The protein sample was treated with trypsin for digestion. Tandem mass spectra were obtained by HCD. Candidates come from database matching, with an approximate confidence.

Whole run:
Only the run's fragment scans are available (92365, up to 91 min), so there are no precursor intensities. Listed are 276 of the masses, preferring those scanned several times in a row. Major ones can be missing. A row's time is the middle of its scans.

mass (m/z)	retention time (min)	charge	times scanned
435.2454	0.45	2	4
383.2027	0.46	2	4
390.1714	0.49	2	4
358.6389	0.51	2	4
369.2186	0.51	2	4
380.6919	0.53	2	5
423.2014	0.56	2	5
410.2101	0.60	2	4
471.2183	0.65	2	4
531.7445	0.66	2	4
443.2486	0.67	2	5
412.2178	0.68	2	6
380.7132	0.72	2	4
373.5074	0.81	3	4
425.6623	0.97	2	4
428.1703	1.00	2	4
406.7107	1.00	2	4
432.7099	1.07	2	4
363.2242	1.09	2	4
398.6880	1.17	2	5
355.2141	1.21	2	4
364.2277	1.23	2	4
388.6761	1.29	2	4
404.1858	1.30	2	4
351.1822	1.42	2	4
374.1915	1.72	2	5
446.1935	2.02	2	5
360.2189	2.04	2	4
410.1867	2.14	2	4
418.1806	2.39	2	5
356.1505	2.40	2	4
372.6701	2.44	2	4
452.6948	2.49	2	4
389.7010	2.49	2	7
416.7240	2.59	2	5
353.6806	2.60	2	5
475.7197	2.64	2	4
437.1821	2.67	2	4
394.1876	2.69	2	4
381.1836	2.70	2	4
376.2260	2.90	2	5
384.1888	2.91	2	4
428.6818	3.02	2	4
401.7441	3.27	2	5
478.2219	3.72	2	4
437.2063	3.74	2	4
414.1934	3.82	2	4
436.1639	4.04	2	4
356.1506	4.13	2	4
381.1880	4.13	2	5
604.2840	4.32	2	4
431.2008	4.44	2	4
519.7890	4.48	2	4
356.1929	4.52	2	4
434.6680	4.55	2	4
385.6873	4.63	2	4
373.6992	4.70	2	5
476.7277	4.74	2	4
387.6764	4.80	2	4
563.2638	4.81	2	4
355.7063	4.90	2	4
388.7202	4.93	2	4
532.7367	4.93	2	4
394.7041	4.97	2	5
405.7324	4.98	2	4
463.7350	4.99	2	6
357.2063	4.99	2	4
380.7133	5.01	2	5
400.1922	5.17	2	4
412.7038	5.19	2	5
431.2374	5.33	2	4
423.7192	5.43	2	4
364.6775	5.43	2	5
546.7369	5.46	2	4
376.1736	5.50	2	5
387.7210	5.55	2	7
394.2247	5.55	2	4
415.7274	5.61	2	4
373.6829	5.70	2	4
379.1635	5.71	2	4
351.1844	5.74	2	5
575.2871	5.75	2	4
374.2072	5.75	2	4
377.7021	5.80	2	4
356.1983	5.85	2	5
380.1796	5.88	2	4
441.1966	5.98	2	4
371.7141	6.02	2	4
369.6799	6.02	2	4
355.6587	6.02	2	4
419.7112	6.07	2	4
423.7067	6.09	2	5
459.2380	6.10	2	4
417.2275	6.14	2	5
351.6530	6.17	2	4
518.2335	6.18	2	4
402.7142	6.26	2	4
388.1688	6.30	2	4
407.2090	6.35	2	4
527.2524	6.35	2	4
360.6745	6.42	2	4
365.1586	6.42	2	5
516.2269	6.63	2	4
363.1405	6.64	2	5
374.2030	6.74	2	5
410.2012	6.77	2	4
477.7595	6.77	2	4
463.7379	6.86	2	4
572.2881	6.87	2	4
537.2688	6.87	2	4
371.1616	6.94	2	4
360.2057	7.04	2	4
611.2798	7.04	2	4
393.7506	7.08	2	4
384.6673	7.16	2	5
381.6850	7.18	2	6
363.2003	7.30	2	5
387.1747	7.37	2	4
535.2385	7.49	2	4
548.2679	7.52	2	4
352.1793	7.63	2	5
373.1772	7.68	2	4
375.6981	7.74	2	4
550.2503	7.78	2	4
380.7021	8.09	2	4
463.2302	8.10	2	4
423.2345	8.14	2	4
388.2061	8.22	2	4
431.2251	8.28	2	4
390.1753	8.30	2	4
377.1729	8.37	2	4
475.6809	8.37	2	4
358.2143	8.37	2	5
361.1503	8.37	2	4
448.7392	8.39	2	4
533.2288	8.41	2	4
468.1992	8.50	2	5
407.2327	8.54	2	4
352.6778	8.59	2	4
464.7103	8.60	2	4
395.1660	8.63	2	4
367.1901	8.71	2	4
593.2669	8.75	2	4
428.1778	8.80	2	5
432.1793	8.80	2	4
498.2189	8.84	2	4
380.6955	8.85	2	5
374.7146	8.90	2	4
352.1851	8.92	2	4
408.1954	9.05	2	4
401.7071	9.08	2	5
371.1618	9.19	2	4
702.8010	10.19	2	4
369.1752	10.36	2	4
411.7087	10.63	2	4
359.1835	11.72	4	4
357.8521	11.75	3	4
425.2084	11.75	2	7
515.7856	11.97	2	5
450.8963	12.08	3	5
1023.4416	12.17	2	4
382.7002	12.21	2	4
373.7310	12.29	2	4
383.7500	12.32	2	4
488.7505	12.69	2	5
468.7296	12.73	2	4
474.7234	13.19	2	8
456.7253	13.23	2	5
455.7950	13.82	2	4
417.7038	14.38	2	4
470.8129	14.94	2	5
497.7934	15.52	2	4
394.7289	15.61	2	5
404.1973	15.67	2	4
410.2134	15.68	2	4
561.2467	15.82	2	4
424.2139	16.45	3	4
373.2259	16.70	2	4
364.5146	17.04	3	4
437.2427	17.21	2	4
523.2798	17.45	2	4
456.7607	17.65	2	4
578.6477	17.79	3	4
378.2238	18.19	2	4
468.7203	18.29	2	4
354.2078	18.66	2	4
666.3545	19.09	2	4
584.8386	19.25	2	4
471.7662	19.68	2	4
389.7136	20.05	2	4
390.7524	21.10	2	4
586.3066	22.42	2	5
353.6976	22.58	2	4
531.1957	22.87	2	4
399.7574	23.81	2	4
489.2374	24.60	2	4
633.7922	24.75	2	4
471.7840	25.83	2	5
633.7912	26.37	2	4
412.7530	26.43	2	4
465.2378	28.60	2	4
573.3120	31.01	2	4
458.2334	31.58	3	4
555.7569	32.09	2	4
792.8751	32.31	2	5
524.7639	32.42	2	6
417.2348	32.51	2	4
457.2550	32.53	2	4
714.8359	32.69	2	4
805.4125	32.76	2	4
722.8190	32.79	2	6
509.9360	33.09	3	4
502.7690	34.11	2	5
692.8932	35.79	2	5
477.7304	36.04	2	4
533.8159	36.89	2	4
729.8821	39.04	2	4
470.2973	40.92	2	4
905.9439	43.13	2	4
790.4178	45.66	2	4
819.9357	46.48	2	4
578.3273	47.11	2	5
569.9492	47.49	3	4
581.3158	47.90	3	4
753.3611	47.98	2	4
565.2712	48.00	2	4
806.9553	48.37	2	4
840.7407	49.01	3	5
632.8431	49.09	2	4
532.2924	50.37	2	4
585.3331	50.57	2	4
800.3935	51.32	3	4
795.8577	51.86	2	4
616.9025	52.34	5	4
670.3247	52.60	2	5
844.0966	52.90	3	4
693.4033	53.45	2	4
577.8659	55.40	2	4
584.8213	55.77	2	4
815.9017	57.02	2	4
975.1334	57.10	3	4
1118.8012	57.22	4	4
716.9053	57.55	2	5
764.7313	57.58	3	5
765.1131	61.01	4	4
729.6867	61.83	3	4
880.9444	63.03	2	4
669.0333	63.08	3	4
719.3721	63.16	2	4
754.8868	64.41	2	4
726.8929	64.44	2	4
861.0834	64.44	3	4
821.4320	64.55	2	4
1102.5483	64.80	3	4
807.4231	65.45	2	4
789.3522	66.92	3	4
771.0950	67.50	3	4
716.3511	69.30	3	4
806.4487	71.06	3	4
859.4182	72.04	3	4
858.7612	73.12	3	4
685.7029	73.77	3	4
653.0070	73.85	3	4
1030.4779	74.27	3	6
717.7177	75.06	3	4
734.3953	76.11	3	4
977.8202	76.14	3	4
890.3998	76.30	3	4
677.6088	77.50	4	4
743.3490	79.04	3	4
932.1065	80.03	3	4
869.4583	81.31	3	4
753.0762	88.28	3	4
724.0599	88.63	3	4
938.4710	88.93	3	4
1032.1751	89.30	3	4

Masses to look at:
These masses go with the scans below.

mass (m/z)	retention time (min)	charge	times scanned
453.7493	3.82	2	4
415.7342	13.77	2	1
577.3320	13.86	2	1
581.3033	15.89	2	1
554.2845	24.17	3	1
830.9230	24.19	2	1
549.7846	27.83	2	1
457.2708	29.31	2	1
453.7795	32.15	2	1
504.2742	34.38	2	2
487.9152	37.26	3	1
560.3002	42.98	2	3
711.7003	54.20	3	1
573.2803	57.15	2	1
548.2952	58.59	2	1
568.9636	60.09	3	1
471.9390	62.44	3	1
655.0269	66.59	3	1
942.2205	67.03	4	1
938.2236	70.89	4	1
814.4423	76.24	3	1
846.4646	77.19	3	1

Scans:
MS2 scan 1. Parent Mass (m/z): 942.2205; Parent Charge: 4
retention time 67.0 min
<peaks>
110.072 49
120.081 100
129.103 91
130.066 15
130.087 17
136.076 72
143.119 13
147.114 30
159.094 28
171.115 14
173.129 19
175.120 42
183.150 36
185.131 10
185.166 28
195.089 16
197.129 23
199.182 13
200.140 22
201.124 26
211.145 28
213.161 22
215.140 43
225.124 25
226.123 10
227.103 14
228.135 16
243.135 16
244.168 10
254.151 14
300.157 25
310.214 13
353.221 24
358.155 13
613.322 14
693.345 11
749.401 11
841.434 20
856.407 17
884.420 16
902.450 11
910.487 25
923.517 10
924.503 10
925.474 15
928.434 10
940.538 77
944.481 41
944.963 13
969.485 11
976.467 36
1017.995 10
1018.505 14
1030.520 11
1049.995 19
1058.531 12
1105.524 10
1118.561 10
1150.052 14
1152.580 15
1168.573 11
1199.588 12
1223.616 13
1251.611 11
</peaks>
ID: VLEDGVLDPETTVVSIFPSPM[Oxidation]HYAGPTEVQWHAK [90%]
Peak annotations: {"110.07": "H immonium", "120.08": "F immonium", "129.10": "y1-H2O", "130.09": "y1-NH3", "136.08": "Y immonium", "147.11": "y1", "159.09": "W immonium", "185.17": "a2", "200.14": "y2-H2O", "201.12": "y2-NH3", "213.16": "b2", "613.32": "b6", "841.43": "b8", "884.42": "y15^2+", "976.47": "y17^2+", "1018.00": "y18-CH4SO^2+", "1018.51": "y18-CH4SO^2+ isotope", "1050.00": "y18^2+", "1150.05": "y20^2+", "1152.58": "y10", "1168.57": "b11", "1199.59": "y21^2+", "1223.62": "y11", "1251.61": "b12-H2O"}

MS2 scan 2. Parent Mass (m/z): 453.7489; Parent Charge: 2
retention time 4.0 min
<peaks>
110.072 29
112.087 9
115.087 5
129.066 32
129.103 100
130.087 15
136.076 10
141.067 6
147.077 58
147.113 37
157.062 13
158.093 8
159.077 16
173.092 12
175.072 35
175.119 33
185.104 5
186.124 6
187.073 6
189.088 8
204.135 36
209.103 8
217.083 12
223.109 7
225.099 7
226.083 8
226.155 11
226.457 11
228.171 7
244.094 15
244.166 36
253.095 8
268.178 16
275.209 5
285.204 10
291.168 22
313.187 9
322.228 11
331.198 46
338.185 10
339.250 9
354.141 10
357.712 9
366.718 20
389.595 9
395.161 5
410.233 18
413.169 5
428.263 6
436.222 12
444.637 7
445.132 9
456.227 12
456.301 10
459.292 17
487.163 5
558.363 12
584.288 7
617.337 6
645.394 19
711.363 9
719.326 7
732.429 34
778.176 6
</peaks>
ID: SSSSVKPSK [98%]
Peak annotations: {"129.10": "y1-H2O", "130.09": "y1-NH3", "147.08": "a2", "147.11": "y1", "157.06": "b2-H2O", "175.07": "b2", "244.09": "b3-H2O", "313.19": "y3-H2O", "331.20": "y3", "357.71": "y7-H2O^2+", "366.72": "y7^2+", "410.23": "y8^2+", "459.29": "y4", "558.36": "y5", "645.39": "y6", "732.43": "y7"}

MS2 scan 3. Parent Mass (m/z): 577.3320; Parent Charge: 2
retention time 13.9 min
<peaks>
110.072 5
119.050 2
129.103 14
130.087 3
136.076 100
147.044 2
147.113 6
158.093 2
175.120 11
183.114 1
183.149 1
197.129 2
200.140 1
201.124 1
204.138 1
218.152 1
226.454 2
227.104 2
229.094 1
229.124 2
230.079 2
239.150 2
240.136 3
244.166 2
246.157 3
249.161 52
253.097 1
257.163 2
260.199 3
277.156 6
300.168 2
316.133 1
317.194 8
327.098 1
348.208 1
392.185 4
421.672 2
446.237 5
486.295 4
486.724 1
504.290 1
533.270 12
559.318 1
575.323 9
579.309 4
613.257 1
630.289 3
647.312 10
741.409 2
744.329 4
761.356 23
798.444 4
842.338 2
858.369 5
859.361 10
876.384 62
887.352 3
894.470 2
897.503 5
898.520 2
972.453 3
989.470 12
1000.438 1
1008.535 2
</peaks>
ID: KQVGPASPEIK [90%]
Peak annotations: {"129.10": "y1-H2O", "130.09": "y1-NH3", "147.11": "y1", "239.15": "b2-H2O", "240.14": "b2-NH3", "257.16": "b2", "260.20": "y2", "486.30": "y4", "504.29": "b10^2+", "741.41": "y7", "798.44": "y8", "894.47": "b9", "897.50": "y9", "1008.54": "y10-NH3"}
Likely also present: YLDNNSEAAR (2+, m/z 576.77): y1 175.12, y2 246.16, b2 277.16, y3 317.19, b3 392.19, y4 446.24, y5 533.27, y6 647.31, y7 761.36, y8 876.38, y9 989.47

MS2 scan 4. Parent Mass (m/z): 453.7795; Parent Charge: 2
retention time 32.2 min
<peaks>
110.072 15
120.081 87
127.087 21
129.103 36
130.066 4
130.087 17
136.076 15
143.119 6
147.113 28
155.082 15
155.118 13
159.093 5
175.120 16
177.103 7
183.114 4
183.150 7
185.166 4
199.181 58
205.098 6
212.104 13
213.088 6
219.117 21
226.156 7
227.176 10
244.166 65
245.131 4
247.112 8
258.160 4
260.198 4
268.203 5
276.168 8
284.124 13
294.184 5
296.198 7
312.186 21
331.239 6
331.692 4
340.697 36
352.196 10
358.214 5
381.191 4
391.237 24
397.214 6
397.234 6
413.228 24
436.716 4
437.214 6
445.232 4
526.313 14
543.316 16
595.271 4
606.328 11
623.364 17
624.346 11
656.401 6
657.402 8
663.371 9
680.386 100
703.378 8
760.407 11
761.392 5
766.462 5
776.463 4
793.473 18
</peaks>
ID: LLGPLHTR [99%]
Peak annotations: {"110.07": "H immonium", "175.12": "y1", "199.18": "a2", "227.18": "b2", "258.16": "y2-H2O", "276.17": "y2", "312.19": "y5^2+", "331.69": "y6-H2O^2+", "340.70": "y6^2+", "413.23": "y3", "526.31": "y4", "623.36": "y5", "680.39": "y6", "793.47": "y7"}

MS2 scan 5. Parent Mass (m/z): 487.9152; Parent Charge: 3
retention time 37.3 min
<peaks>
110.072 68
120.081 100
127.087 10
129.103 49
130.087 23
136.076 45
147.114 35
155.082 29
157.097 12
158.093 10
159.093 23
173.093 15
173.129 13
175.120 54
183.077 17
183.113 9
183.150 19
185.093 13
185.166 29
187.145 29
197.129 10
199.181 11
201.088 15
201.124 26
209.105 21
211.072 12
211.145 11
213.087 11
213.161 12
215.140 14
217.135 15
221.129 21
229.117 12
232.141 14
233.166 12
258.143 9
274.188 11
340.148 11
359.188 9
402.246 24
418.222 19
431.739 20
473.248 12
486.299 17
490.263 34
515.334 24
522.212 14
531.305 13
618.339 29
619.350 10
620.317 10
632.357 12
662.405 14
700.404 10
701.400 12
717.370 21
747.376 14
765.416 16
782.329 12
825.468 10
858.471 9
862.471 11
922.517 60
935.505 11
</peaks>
ID: EAMAHPYFLQVR [99%]
Peak annotations: {"110.07": "H immonium", "120.08": "F immonium", "136.08": "Y immonium", "158.09": "y1-NH3", "173.09": "a2", "175.12": "y1", "183.08": "b2-H2O", "201.09": "b2", "274.19": "y2", "340.15": "int. MAH", "402.25": "y3", "515.33": "y4", "522.21": "b5-H2O", "662.41": "y5", "782.33": "b7-H2O", "825.47": "y6", "922.52": "y7"}

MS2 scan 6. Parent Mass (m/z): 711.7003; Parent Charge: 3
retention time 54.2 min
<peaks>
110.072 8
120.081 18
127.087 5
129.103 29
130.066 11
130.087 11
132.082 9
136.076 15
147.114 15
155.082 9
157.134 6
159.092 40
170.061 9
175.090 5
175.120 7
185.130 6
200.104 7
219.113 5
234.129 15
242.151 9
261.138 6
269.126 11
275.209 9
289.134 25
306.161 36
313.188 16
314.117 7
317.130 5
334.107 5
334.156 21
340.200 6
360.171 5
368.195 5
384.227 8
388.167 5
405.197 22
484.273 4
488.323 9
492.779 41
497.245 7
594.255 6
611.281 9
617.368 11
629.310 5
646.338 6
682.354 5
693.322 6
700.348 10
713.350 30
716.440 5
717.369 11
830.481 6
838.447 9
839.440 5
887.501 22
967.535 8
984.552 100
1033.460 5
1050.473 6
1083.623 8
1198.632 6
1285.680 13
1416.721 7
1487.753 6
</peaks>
ID: WFALQAMSDVPGNVENVKK [99%]
Peak annotations: {"120.08": "F immonium", "127.09": "int. PG-CO", "129.10": "y1-H2O", "130.09": "y1-NH3", "147.11": "y1", "155.08": "int. PG", "157.13": "int. AL-CO", "159.09": "W immonium", "185.13": "int. AL", "200.10": "int. QA", "219.11": "int. FA", "242.15": "int. LQ", "269.13": "int. PGN", "275.21": "y2", "306.16": "a2", "313.19": "int. ALQ", "334.11": "int. MSD", "334.16": "b2", "368.20": "int. VPGN", "384.23": "int. ALQA", "405.20": "b3", "484.27": "y9-NH3^2+", "488.32": "y4", "492.78": "y9^2+", "611.28": "int. PGNVEN", "617.37": "y5", "629.31": "b5-NH3", "646.34": "b5", "700.35": "b6-NH3", "716.44": "y6", "717.37": "b6", "830.48": "y7", "887.50": "y8", "967.54": "y9-NH3", "984.55": "y9", "1033.46": "b9-NH3", "1050.47": "b9", "1083.62": "y10", "1198.63": "y11", "1285.68": "y12", "1416.72": "y13", "1487.75": "y14"}

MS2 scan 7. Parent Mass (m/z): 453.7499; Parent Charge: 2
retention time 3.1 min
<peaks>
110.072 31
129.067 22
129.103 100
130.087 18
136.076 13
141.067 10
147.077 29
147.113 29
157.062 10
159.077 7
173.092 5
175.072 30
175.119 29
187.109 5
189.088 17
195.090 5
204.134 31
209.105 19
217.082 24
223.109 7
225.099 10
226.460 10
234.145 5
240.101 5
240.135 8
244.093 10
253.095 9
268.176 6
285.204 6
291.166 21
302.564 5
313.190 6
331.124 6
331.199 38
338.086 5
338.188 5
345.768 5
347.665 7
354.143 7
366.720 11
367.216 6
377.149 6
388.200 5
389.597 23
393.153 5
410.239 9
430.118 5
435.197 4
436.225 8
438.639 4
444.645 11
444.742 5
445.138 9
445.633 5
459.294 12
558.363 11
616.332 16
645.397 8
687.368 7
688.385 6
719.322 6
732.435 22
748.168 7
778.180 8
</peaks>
Same precursor as scan 2. Shared peaks include scan 2's y1, y3, y4, y5, y6, y7, y7^2+ and y8^2+.
ID: SSSSVKPSK [99%]
Peak annotations: {"129.10": "y1-H2O", "130.09": "y1-NH3", "147.08": "a2", "147.11": "y1", "157.06": "b2-H2O", "175.07": "b2", "234.15": "y2", "244.09": "b3-H2O", "313.19": "y3-H2O", "331.12": "b4-H2O", "331.20": "y3", "366.72": "y7^2+", "410.24": "y8^2+", "444.74": "precursor-H2O^2+", "459.29": "y4", "558.36": "y5", "645.40": "y6", "732.44": "y7"}

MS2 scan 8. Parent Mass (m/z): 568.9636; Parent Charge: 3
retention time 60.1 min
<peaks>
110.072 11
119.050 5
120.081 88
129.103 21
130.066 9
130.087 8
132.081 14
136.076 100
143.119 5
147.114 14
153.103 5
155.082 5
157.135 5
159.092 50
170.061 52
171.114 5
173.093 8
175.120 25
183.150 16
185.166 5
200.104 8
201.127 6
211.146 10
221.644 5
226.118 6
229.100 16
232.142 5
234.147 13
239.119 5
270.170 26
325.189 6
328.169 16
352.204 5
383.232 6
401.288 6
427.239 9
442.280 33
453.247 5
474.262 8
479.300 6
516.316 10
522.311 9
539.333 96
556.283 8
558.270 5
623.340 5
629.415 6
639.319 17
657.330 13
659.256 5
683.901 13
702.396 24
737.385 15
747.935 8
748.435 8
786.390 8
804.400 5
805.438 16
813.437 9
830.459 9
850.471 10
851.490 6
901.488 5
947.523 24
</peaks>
ID: PMVVETFAQYPPLGR [99%]
Peak annotations: {"120.08": "F immonium", "136.08": "Y immonium", "143.12": "int. LG-CO", "171.11": "int. LG", "175.12": "y1", "183.15": "int. PL-CO", "200.10": "int. AQ", "211.15": "int. PL", "221.64": "y4^2+", "229.10": "b2", "232.14": "y2", "270.17": "y5^2+", "328.17": "b3", "427.24": "b4", "442.28": "y4", "522.31": "y5-NH3", "539.33": "y5", "556.28": "b5", "639.32": "b6-H2O", "657.33": "b6", "702.40": "y6", "786.39": "b7-H2O", "804.40": "b7", "813.44": "y7-NH3", "830.46": "y7", "901.49": "y8"}

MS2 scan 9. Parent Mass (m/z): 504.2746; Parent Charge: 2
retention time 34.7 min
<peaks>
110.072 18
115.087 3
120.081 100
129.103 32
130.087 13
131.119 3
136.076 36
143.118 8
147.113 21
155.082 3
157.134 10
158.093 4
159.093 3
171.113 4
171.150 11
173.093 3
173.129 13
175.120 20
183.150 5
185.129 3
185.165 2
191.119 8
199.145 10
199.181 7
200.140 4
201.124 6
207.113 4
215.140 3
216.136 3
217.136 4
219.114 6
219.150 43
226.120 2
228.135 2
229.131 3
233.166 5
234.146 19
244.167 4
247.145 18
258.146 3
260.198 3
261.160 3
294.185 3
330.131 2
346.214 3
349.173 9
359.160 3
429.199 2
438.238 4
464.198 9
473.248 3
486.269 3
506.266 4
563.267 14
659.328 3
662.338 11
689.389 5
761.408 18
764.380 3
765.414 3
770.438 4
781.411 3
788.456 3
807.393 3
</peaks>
ID: FVVVVDDSK [99%]
Peak annotations: {"120.08": "F immonium", "129.10": "y1-H2O", "130.09": "y1-NH3", "147.11": "y1", "171.15": "int. VV-CO", "199.15": "int. VV", "216.14": "y2-H2O", "219.15": "a2", "229.13": "b2-H2O", "234.15": "y2", "247.15": "b2", "330.13": "int. VDD", "346.21": "b3", "349.17": "y3", "429.20": "int. VVDD", "464.20": "y4", "563.27": "y5", "662.34": "y6", "761.41": "y7"}

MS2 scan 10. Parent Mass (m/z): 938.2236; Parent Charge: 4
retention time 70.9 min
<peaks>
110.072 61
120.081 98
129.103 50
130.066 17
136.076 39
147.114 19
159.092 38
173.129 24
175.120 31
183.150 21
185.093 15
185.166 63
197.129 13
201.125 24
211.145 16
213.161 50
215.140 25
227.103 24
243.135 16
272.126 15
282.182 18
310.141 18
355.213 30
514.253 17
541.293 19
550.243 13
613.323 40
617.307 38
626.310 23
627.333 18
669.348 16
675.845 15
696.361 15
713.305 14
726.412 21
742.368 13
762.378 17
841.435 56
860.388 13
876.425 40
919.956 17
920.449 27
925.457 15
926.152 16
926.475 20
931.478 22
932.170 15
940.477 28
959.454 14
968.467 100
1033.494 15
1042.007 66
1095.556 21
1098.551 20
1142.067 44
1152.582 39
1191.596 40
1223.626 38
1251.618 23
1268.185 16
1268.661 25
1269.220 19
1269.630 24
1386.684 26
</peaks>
Relative to scan 1, this peptide measures about 15.99 Da lighter. The peaks in common include scan 1's b2, b6, b8, y1, y10 and y11. Moved by the same mass, divided by the ion's charge: that scan's y15^2+ to 876.43, y17^2+ to 968.47, y18^2+ to 1042.01, y20^2+ to 1142.07, y21^2+ to 1191.60.
ID: VLEDGVLDPETTVVSIFPSPMHYAGPTEVQWHAK [90%]
Peak annotations: {"110.07": "H immonium", "120.08": "F immonium", "129.10": "y1-H2O", "136.08": "Y immonium", "147.11": "y1", "159.09": "W immonium", "185.09": "int. PS", "185.17": "a2", "201.13": "y2-NH3", "213.16": "b2", "215.14": "int. LE-CO", "227.10": "int. PE", "243.14": "int. LE", "272.13": "int. DGV", "355.21": "y3", "514.25": "b5", "541.29": "y4", "613.32": "b6", "669.35": "y5", "726.41": "b7", "762.38": "y13^2+", "841.44": "b8", "876.43": "y15^2+", "959.45": "y17-H2O^2+", "968.47": "y17^2+", "1033.49": "y18-NH3^2+", "1042.01": "y18^2+", "1095.56": "y9", "1098.55": "y19^2+", "1142.07": "y20^2+", "1152.58": "y10", "1191.60": "y21^2+", "1223.63": "y11", "1251.62": "b12-H2O", "1269.63": "b12", "1386.68": "y12"}

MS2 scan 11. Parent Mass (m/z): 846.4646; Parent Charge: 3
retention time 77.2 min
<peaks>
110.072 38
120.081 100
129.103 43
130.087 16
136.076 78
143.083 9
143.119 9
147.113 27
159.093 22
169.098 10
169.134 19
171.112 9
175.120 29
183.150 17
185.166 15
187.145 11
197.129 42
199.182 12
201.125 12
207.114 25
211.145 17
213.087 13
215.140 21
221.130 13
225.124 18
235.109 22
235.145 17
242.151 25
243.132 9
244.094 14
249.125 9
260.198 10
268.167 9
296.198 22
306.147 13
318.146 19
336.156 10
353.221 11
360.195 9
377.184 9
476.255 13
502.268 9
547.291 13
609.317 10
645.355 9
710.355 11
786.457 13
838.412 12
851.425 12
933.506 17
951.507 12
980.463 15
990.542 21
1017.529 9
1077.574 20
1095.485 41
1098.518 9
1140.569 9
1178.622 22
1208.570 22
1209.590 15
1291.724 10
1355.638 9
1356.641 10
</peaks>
ID: AAVYAAYAGIPVVITSGFANNNIIK [99%]
Peak annotations: {"120.08": "F immonium", "129.10": "y1-H2O", "130.09": "y1-NH3", "136.08": "Y immonium", "143.08": "b2", "147.11": "y1", "187.15": "y3^2+", "242.15": "b3", "260.20": "y2", "268.17": "int. GIP", "296.20": "int. PVV", "306.15": "int. YAA", "377.18": "int. AAYA", "476.26": "b5", "547.29": "b6", "710.36": "b7", "786.46": "y7", "838.41": "b9", "951.51": "b10", "990.54": "y9", "1077.57": "y10", "1178.62": "y11"}

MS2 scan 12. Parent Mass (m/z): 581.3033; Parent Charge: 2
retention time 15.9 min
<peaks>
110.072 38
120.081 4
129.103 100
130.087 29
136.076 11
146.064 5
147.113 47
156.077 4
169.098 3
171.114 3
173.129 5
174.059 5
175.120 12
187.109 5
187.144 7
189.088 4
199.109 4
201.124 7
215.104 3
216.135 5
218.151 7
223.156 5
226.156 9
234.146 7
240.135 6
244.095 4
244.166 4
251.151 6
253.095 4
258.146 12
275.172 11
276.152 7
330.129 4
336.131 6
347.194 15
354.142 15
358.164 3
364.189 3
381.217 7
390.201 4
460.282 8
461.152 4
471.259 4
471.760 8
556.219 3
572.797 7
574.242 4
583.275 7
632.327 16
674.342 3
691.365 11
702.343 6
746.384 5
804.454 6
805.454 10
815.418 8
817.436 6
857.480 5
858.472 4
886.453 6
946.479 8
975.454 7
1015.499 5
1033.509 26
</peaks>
ID: KSEDELLAEK [99%]
Peak annotations: {"129.10": "y1-H2O", "130.09": "y1-NH3", "147.11": "y1", "199.11": "b2-NH3", "216.14": "b2", "258.15": "y2-H2O", "347.19": "y3", "358.16": "int. DEL", "460.28": "y4", "461.15": "int. SEDE", "572.80": "precursor-NH3^2+", "815.42": "b7", "817.44": "y7", "886.45": "b8", "946.48": "y8", "1015.50": "b9", "1033.51": "y9"}

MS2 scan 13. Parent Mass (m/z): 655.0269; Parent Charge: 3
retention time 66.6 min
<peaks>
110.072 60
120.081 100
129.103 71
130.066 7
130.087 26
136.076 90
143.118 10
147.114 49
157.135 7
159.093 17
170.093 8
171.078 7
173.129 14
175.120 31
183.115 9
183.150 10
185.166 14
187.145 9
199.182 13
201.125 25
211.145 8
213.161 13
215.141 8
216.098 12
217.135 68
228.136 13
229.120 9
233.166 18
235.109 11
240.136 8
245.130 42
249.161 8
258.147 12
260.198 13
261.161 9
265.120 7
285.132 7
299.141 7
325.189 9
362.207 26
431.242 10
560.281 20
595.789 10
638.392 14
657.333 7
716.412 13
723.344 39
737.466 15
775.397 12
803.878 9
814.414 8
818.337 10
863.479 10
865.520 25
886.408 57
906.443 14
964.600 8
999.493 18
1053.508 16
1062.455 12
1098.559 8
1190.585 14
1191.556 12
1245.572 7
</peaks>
ID: LPVQTVVQVLYYEQQR [99%]
Peak annotations: {"136.08": "Y immonium", "175.12": "y1", "183.15": "a2", "211.15": "b2", "325.19": "int. PVQ", "431.24": "y3", "560.28": "y4", "638.39": "b6", "723.34": "y5", "737.47": "b7", "865.52": "b8", "886.41": "y6", "964.60": "b9", "999.49": "y7", "1098.56": "y8"}

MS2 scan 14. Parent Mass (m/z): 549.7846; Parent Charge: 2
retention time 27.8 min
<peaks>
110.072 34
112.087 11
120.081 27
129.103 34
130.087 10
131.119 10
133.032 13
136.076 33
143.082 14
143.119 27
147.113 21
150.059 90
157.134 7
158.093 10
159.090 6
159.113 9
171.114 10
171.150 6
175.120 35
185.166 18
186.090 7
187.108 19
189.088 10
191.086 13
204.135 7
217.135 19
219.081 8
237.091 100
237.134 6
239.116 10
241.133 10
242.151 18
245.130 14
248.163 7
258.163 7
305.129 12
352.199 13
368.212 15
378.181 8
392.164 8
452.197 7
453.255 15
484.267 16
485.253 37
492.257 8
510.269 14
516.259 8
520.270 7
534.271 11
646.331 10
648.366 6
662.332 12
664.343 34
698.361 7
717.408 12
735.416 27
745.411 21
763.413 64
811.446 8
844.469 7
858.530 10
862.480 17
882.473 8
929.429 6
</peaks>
ID: LTHTGPGVVSM [99%]
Peak annotations: {"110.07": "H immonium", "150.06": "y1", "219.08": "y2-H2O", "237.09": "y2", "352.20": "b3", "510.27": "b5", "646.33": "y7", "664.34": "b7", "735.42": "a8", "763.41": "b8", "844.47": "b9-H2O", "862.48": "b9"}

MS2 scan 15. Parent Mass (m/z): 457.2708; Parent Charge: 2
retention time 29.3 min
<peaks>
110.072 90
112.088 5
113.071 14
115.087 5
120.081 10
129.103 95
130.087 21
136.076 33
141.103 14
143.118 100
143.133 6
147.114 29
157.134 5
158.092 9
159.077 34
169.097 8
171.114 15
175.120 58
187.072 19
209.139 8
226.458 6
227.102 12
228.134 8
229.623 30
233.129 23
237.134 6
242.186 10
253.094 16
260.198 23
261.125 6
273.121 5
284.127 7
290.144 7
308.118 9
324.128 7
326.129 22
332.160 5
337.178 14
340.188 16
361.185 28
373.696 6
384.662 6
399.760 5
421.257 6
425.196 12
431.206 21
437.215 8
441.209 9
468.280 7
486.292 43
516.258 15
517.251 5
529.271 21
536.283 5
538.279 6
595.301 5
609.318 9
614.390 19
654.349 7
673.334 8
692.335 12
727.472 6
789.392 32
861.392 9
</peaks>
ID: DALKPELK [99%]
Peak annotations: {"129.10": "y1-H2O", "130.09": "y1-NH3", "147.11": "y1", "159.08": "a2", "187.07": "b2", "242.19": "y2-H2O", "260.20": "y2", "399.76": "y7^2+", "468.28": "y4-H2O", "486.29": "y4", "614.39": "y5", "654.35": "b6", "727.47": "y6"}

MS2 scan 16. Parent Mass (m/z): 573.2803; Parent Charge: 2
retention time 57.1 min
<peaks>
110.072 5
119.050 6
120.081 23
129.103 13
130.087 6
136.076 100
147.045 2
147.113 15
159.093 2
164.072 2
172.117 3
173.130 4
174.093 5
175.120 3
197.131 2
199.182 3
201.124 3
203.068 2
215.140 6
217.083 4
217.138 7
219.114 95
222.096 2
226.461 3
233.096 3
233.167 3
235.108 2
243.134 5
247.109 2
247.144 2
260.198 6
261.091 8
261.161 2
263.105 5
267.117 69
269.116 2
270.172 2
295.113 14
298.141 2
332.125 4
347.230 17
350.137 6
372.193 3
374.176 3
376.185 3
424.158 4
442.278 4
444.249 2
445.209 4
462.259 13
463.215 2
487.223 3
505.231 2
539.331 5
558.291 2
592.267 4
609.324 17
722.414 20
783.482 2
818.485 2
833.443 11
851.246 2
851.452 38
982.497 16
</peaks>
ID: YMELFDSLK [99%]
Peak annotations: {"120.08": "F immonium", "129.10": "y1-H2O", "130.09": "y1-NH3", "136.08": "Y immonium", "147.11": "y1", "173.13": "int. SL-CO", "201.12": "int. SL", "203.07": "int. DS", "215.14": "int. EL-CO", "233.10": "int. ME-CO", "233.17": "int. LF-CO", "235.11": "int. FD-CO", "243.13": "int. EL", "260.20": "y2", "261.09": "int. ME", "261.16": "int. LF", "263.11": "int. FD", "267.12": "a2", "295.11": "b2", "332.13": "int. FDS-H2O", "347.23": "y3", "350.14": "int. FDS", "374.18": "int. MEL", "376.19": "int. LFD", "424.16": "b3", "444.25": "y4-H2O", "462.26": "y4", "505.23": "int. ELFD", "609.32": "y5", "722.41": "y6", "833.44": "y7-H2O", "851.45": "y7", "982.50": "y8"}

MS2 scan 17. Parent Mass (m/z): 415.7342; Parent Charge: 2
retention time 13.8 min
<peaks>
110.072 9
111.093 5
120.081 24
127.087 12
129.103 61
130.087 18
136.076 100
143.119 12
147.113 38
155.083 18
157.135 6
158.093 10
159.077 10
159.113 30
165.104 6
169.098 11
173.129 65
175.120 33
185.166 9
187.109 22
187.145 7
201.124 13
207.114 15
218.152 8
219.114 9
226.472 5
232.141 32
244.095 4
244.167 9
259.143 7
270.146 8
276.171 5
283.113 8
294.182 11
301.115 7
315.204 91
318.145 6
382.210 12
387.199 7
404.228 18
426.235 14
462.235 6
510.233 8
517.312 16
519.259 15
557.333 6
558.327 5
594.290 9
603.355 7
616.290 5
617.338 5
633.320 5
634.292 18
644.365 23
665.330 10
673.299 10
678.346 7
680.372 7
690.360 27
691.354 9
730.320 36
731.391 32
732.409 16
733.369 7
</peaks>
ID: VSSLEPAK [99%]
Peak annotations: {"129.10": "y1-H2O", "130.09": "y1-NH3", "147.11": "y1", "159.11": "a2", "169.10": "b2-H2O", "187.11": "b2", "201.12": "y2-NH3", "218.15": "y2", "315.20": "y3", "426.24": "y4-H2O", "557.33": "y5", "644.37": "y6", "731.39": "y7"}

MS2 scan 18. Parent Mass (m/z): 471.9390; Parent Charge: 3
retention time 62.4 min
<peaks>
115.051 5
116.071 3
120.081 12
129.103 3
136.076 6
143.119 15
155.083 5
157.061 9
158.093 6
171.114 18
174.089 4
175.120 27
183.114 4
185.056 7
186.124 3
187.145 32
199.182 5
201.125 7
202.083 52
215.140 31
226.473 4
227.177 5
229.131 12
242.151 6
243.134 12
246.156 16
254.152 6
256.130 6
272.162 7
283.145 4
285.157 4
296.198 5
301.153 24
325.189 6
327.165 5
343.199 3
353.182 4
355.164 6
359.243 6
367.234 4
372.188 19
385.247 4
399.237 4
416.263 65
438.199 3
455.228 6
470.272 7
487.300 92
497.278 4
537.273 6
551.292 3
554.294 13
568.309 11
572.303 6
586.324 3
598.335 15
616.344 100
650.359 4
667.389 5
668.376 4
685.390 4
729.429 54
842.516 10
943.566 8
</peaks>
ID: SNVAVTLLEAGLAR [99%]
Peak annotations: {"143.12": "int. VA-CO", "158.09": "y1-NH3", "171.11": "int. VA", "174.09": "a2", "175.12": "y1", "183.11": "int. VT-H2O", "185.06": "b2-NH3", "187.15": "int. TL-CO", "199.18": "int. LL-CO", "201.13": "int. VT", "202.08": "b2", "215.14": "int. TL", "227.18": "int. LL", "229.13": "y2-NH3", "242.15": "int. AGL", "243.13": "int. LE", "246.16": "y2", "254.15": "int. AVT-H2O", "272.16": "int. AVT", "283.15": "b3-H2O", "285.16": "int. NVA", "301.15": "b3", "355.16": "b4-NH3", "359.24": "y3", "372.19": "b4", "385.25": "int. AVTL", "399.24": "y4-NH3", "416.26": "y4", "470.27": "y5-NH3", "487.30": "y5", "554.29": "b6-H2O", "572.30": "b6", "598.34": "y6-H2O", "616.34": "y6", "685.39": "b7", "729.43": "y7", "842.52": "y8", "943.57": "y9"}

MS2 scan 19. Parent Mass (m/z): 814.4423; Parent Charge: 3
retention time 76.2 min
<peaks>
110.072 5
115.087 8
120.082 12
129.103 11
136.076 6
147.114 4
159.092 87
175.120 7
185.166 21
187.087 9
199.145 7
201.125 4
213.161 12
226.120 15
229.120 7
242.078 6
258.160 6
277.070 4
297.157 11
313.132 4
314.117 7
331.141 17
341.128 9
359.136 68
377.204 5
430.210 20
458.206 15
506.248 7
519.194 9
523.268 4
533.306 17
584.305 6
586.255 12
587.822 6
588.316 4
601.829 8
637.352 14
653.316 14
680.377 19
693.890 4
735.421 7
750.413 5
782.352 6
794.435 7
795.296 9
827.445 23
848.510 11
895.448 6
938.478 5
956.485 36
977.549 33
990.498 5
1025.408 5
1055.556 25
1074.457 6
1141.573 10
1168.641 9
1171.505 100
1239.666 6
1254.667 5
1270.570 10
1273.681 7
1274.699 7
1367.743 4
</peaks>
ID: VIVNTHAIEPQALVEFFGTLSR [99%]
Peak annotations: {"110.07": "H immonium", "120.08": "F immonium", "175.12": "y1", "185.17": "a2", "213.16": "b2", "297.16": "int. PQA", "533.31": "y5", "601.83": "b11^2+", "637.35": "b12^2+", "680.38": "y6", "693.89": "b13^2+", "735.42": "b7", "827.45": "y7", "848.51": "b8", "938.48": "y8-H2O", "956.49": "y8", "977.55": "b9", "1055.56": "y9", "1168.64": "y10", "1239.67": "y11", "1273.68": "b12", "1367.74": "y12"}

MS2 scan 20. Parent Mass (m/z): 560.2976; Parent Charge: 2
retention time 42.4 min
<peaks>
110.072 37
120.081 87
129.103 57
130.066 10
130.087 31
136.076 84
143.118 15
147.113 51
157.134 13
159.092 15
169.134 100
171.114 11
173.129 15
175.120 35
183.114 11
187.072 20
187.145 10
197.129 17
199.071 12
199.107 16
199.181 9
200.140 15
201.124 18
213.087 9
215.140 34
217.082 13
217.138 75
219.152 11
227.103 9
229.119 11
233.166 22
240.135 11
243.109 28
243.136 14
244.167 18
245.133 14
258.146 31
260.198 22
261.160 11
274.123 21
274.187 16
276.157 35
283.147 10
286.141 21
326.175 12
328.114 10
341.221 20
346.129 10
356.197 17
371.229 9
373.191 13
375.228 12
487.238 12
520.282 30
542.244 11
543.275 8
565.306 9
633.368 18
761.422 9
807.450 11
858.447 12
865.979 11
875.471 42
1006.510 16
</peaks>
ID: LMNQIMELK [99%]
Peak annotations: {"129.10": "y1-H2O", "130.09": "y1-NH3", "147.11": "y1", "217.14": "a2", "245.13": "b2", "260.20": "y2", "356.20": "int. NQI", "371.23": "y3-H2O", "373.19": "int. QIM", "487.24": "b4", "520.28": "y4", "633.37": "y5", "761.42": "y6", "858.45": "y7-NH3", "875.47": "y7", "1006.51": "y8"}

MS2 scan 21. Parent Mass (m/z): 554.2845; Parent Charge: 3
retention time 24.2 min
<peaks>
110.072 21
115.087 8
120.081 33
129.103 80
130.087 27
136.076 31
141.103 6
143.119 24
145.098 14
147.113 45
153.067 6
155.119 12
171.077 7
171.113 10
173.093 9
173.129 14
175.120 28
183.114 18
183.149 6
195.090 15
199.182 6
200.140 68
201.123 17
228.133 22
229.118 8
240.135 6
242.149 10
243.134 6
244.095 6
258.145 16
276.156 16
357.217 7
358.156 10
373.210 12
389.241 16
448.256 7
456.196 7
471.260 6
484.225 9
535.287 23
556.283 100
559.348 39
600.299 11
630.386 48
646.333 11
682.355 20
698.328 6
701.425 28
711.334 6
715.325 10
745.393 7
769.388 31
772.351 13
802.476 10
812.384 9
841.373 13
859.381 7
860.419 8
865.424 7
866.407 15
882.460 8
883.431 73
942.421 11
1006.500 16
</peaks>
ID: KVENEDGSTAAGLLEK [99%]
Peak annotations: {"129.10": "y1-H2O", "130.09": "y1-NH3", "147.11": "y1", "242.15": "int. AGL", "258.15": "y2-H2O", "276.16": "y2", "357.22": "b3", "389.24": "y3", "471.26": "b4", "559.35": "y5", "600.30": "b5", "630.39": "y6", "701.43": "y7", "715.33": "b6", "772.35": "b7", "802.48": "y8", "841.37": "b8-H2O", "859.38": "b8", "942.42": "b9-H2O"}

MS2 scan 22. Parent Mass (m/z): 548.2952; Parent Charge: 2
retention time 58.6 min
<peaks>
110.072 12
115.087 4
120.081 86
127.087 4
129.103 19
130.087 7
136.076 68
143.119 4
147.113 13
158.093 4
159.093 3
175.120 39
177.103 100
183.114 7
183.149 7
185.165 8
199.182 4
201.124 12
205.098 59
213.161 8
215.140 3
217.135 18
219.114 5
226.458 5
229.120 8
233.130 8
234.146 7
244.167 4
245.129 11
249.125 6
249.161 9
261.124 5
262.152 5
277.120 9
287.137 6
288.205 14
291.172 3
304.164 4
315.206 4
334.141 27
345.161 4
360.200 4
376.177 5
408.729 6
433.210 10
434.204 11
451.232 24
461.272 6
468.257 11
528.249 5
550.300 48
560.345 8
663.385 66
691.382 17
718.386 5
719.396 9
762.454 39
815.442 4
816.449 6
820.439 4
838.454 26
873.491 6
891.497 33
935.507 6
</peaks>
ID: GFEVLVFER [99%]
Peak annotations: {"120.08": "F immonium", "158.09": "y1-NH3", "175.12": "y1", "177.10": "a2", "185.17": "int. VL-CO", "201.12": "int. EV-CO", "205.10": "b2", "213.16": "int. VL", "229.12": "int. EV", "249.13": "int. FE-CO", "277.12": "int. FE", "287.14": "y2-NH3", "304.16": "y2", "334.14": "b3", "433.21": "b4", "434.20": "y3-NH3", "451.23": "y3", "550.30": "y4", "663.39": "y5", "762.45": "y6", "873.49": "y7-H2O", "891.50": "y7"}

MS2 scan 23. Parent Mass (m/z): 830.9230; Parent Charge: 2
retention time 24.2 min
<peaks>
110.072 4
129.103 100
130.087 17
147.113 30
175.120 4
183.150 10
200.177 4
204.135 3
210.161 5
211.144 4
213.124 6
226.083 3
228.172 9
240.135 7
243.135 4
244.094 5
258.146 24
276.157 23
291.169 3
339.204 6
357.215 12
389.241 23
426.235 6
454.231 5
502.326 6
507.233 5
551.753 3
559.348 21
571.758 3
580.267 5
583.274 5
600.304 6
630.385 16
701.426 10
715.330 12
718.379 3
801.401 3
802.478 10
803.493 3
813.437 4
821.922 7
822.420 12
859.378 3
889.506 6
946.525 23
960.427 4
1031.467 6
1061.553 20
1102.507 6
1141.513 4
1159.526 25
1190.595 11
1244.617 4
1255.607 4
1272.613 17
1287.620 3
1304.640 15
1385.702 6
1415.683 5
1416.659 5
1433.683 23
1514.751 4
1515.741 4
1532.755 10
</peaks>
Same neutral mass as scan 21, in a different charge state and at about the same time. Shared peaks include that scan's b8, y1, y2, y3, y5, y6, y7 and y8.
ID: KVENEDGSTAAGLLEK [99%]
Peak annotations: {"129.10": "y1-H2O", "130.09": "y1-NH3", "147.11": "y1", "200.18": "a2", "210.16": "b2-H2O", "211.14": "b2-NH3", "226.08": "int. EN-H2O", "228.17": "b2", "243.14": "int. LE", "244.09": "int. EN", "258.15": "y2-H2O", "276.16": "y2", "339.20": "b3-H2O", "357.22": "b3", "389.24": "y3", "454.23": "b4-NH3", "502.33": "y4", "507.23": "b10-H2O^2+", "551.75": "b11^2+", "559.35": "y5", "571.76": "b12-NH3^2+", "580.27": "b12^2+", "583.27": "b5-NH3", "600.30": "b5", "630.39": "y6", "701.43": "y7", "715.33": "b6", "802.48": "y8", "821.92": "precursor-H2O^2+", "822.42": "precursor-NH3^2+", "859.38": "b8", "889.51": "y9", "946.53": "y10", "960.43": "b9", "1031.47": "b10", "1061.55": "y11", "1102.51": "b11", "1141.51": "b12-H2O", "1159.53": "b12", "1190.60": "y12", "1244.62": "a13", "1272.61": "b13", "1287.62": "y13-NH3", "1304.64": "y13", "1385.70": "b14", "1415.68": "y14-H2O", "1416.66": "y14-NH3", "1433.68": "y14", "1514.75": "b15", "1532.76": "y15"}

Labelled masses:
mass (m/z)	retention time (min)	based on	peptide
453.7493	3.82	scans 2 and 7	SSSSVKPSK
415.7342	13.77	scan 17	VSSLEPAK
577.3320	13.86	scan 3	KQVGPASPEIK
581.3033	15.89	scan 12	KSEDELLAEK
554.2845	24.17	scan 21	KVENEDGSTAAGLLEK
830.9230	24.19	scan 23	KVENEDGSTAAGLLEK
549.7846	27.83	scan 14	LTHTGPGVVSM
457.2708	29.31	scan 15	DALKPELK
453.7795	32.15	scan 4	LLGPLHTR
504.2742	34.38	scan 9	FVVVVDDSK
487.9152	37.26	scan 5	EAMAHPYFLQVR
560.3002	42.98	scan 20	LMNQIMELK
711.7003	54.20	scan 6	WFALQAMSDVPGNVENVKK
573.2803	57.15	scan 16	YMELFDSLK
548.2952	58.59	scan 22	GFEVLVFER
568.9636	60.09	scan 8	PMVVETFAQYPPLGR
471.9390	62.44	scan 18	SNVAVTLLEAGLAR
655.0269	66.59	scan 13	LPVQTVVQVLYYEQQR
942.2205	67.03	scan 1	VLEDGVLDPETTVVSIFPSPM[Oxidation]HYAGPTEVQWHAK
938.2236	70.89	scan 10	VLEDGVLDPETTVVSIFPSPMHYAGPTEVQWHAK
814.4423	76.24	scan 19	VIVNTHAIEPQALVEFFGTLSR
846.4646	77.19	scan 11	AAVYAAYAGIPVVITSGFANNNIIK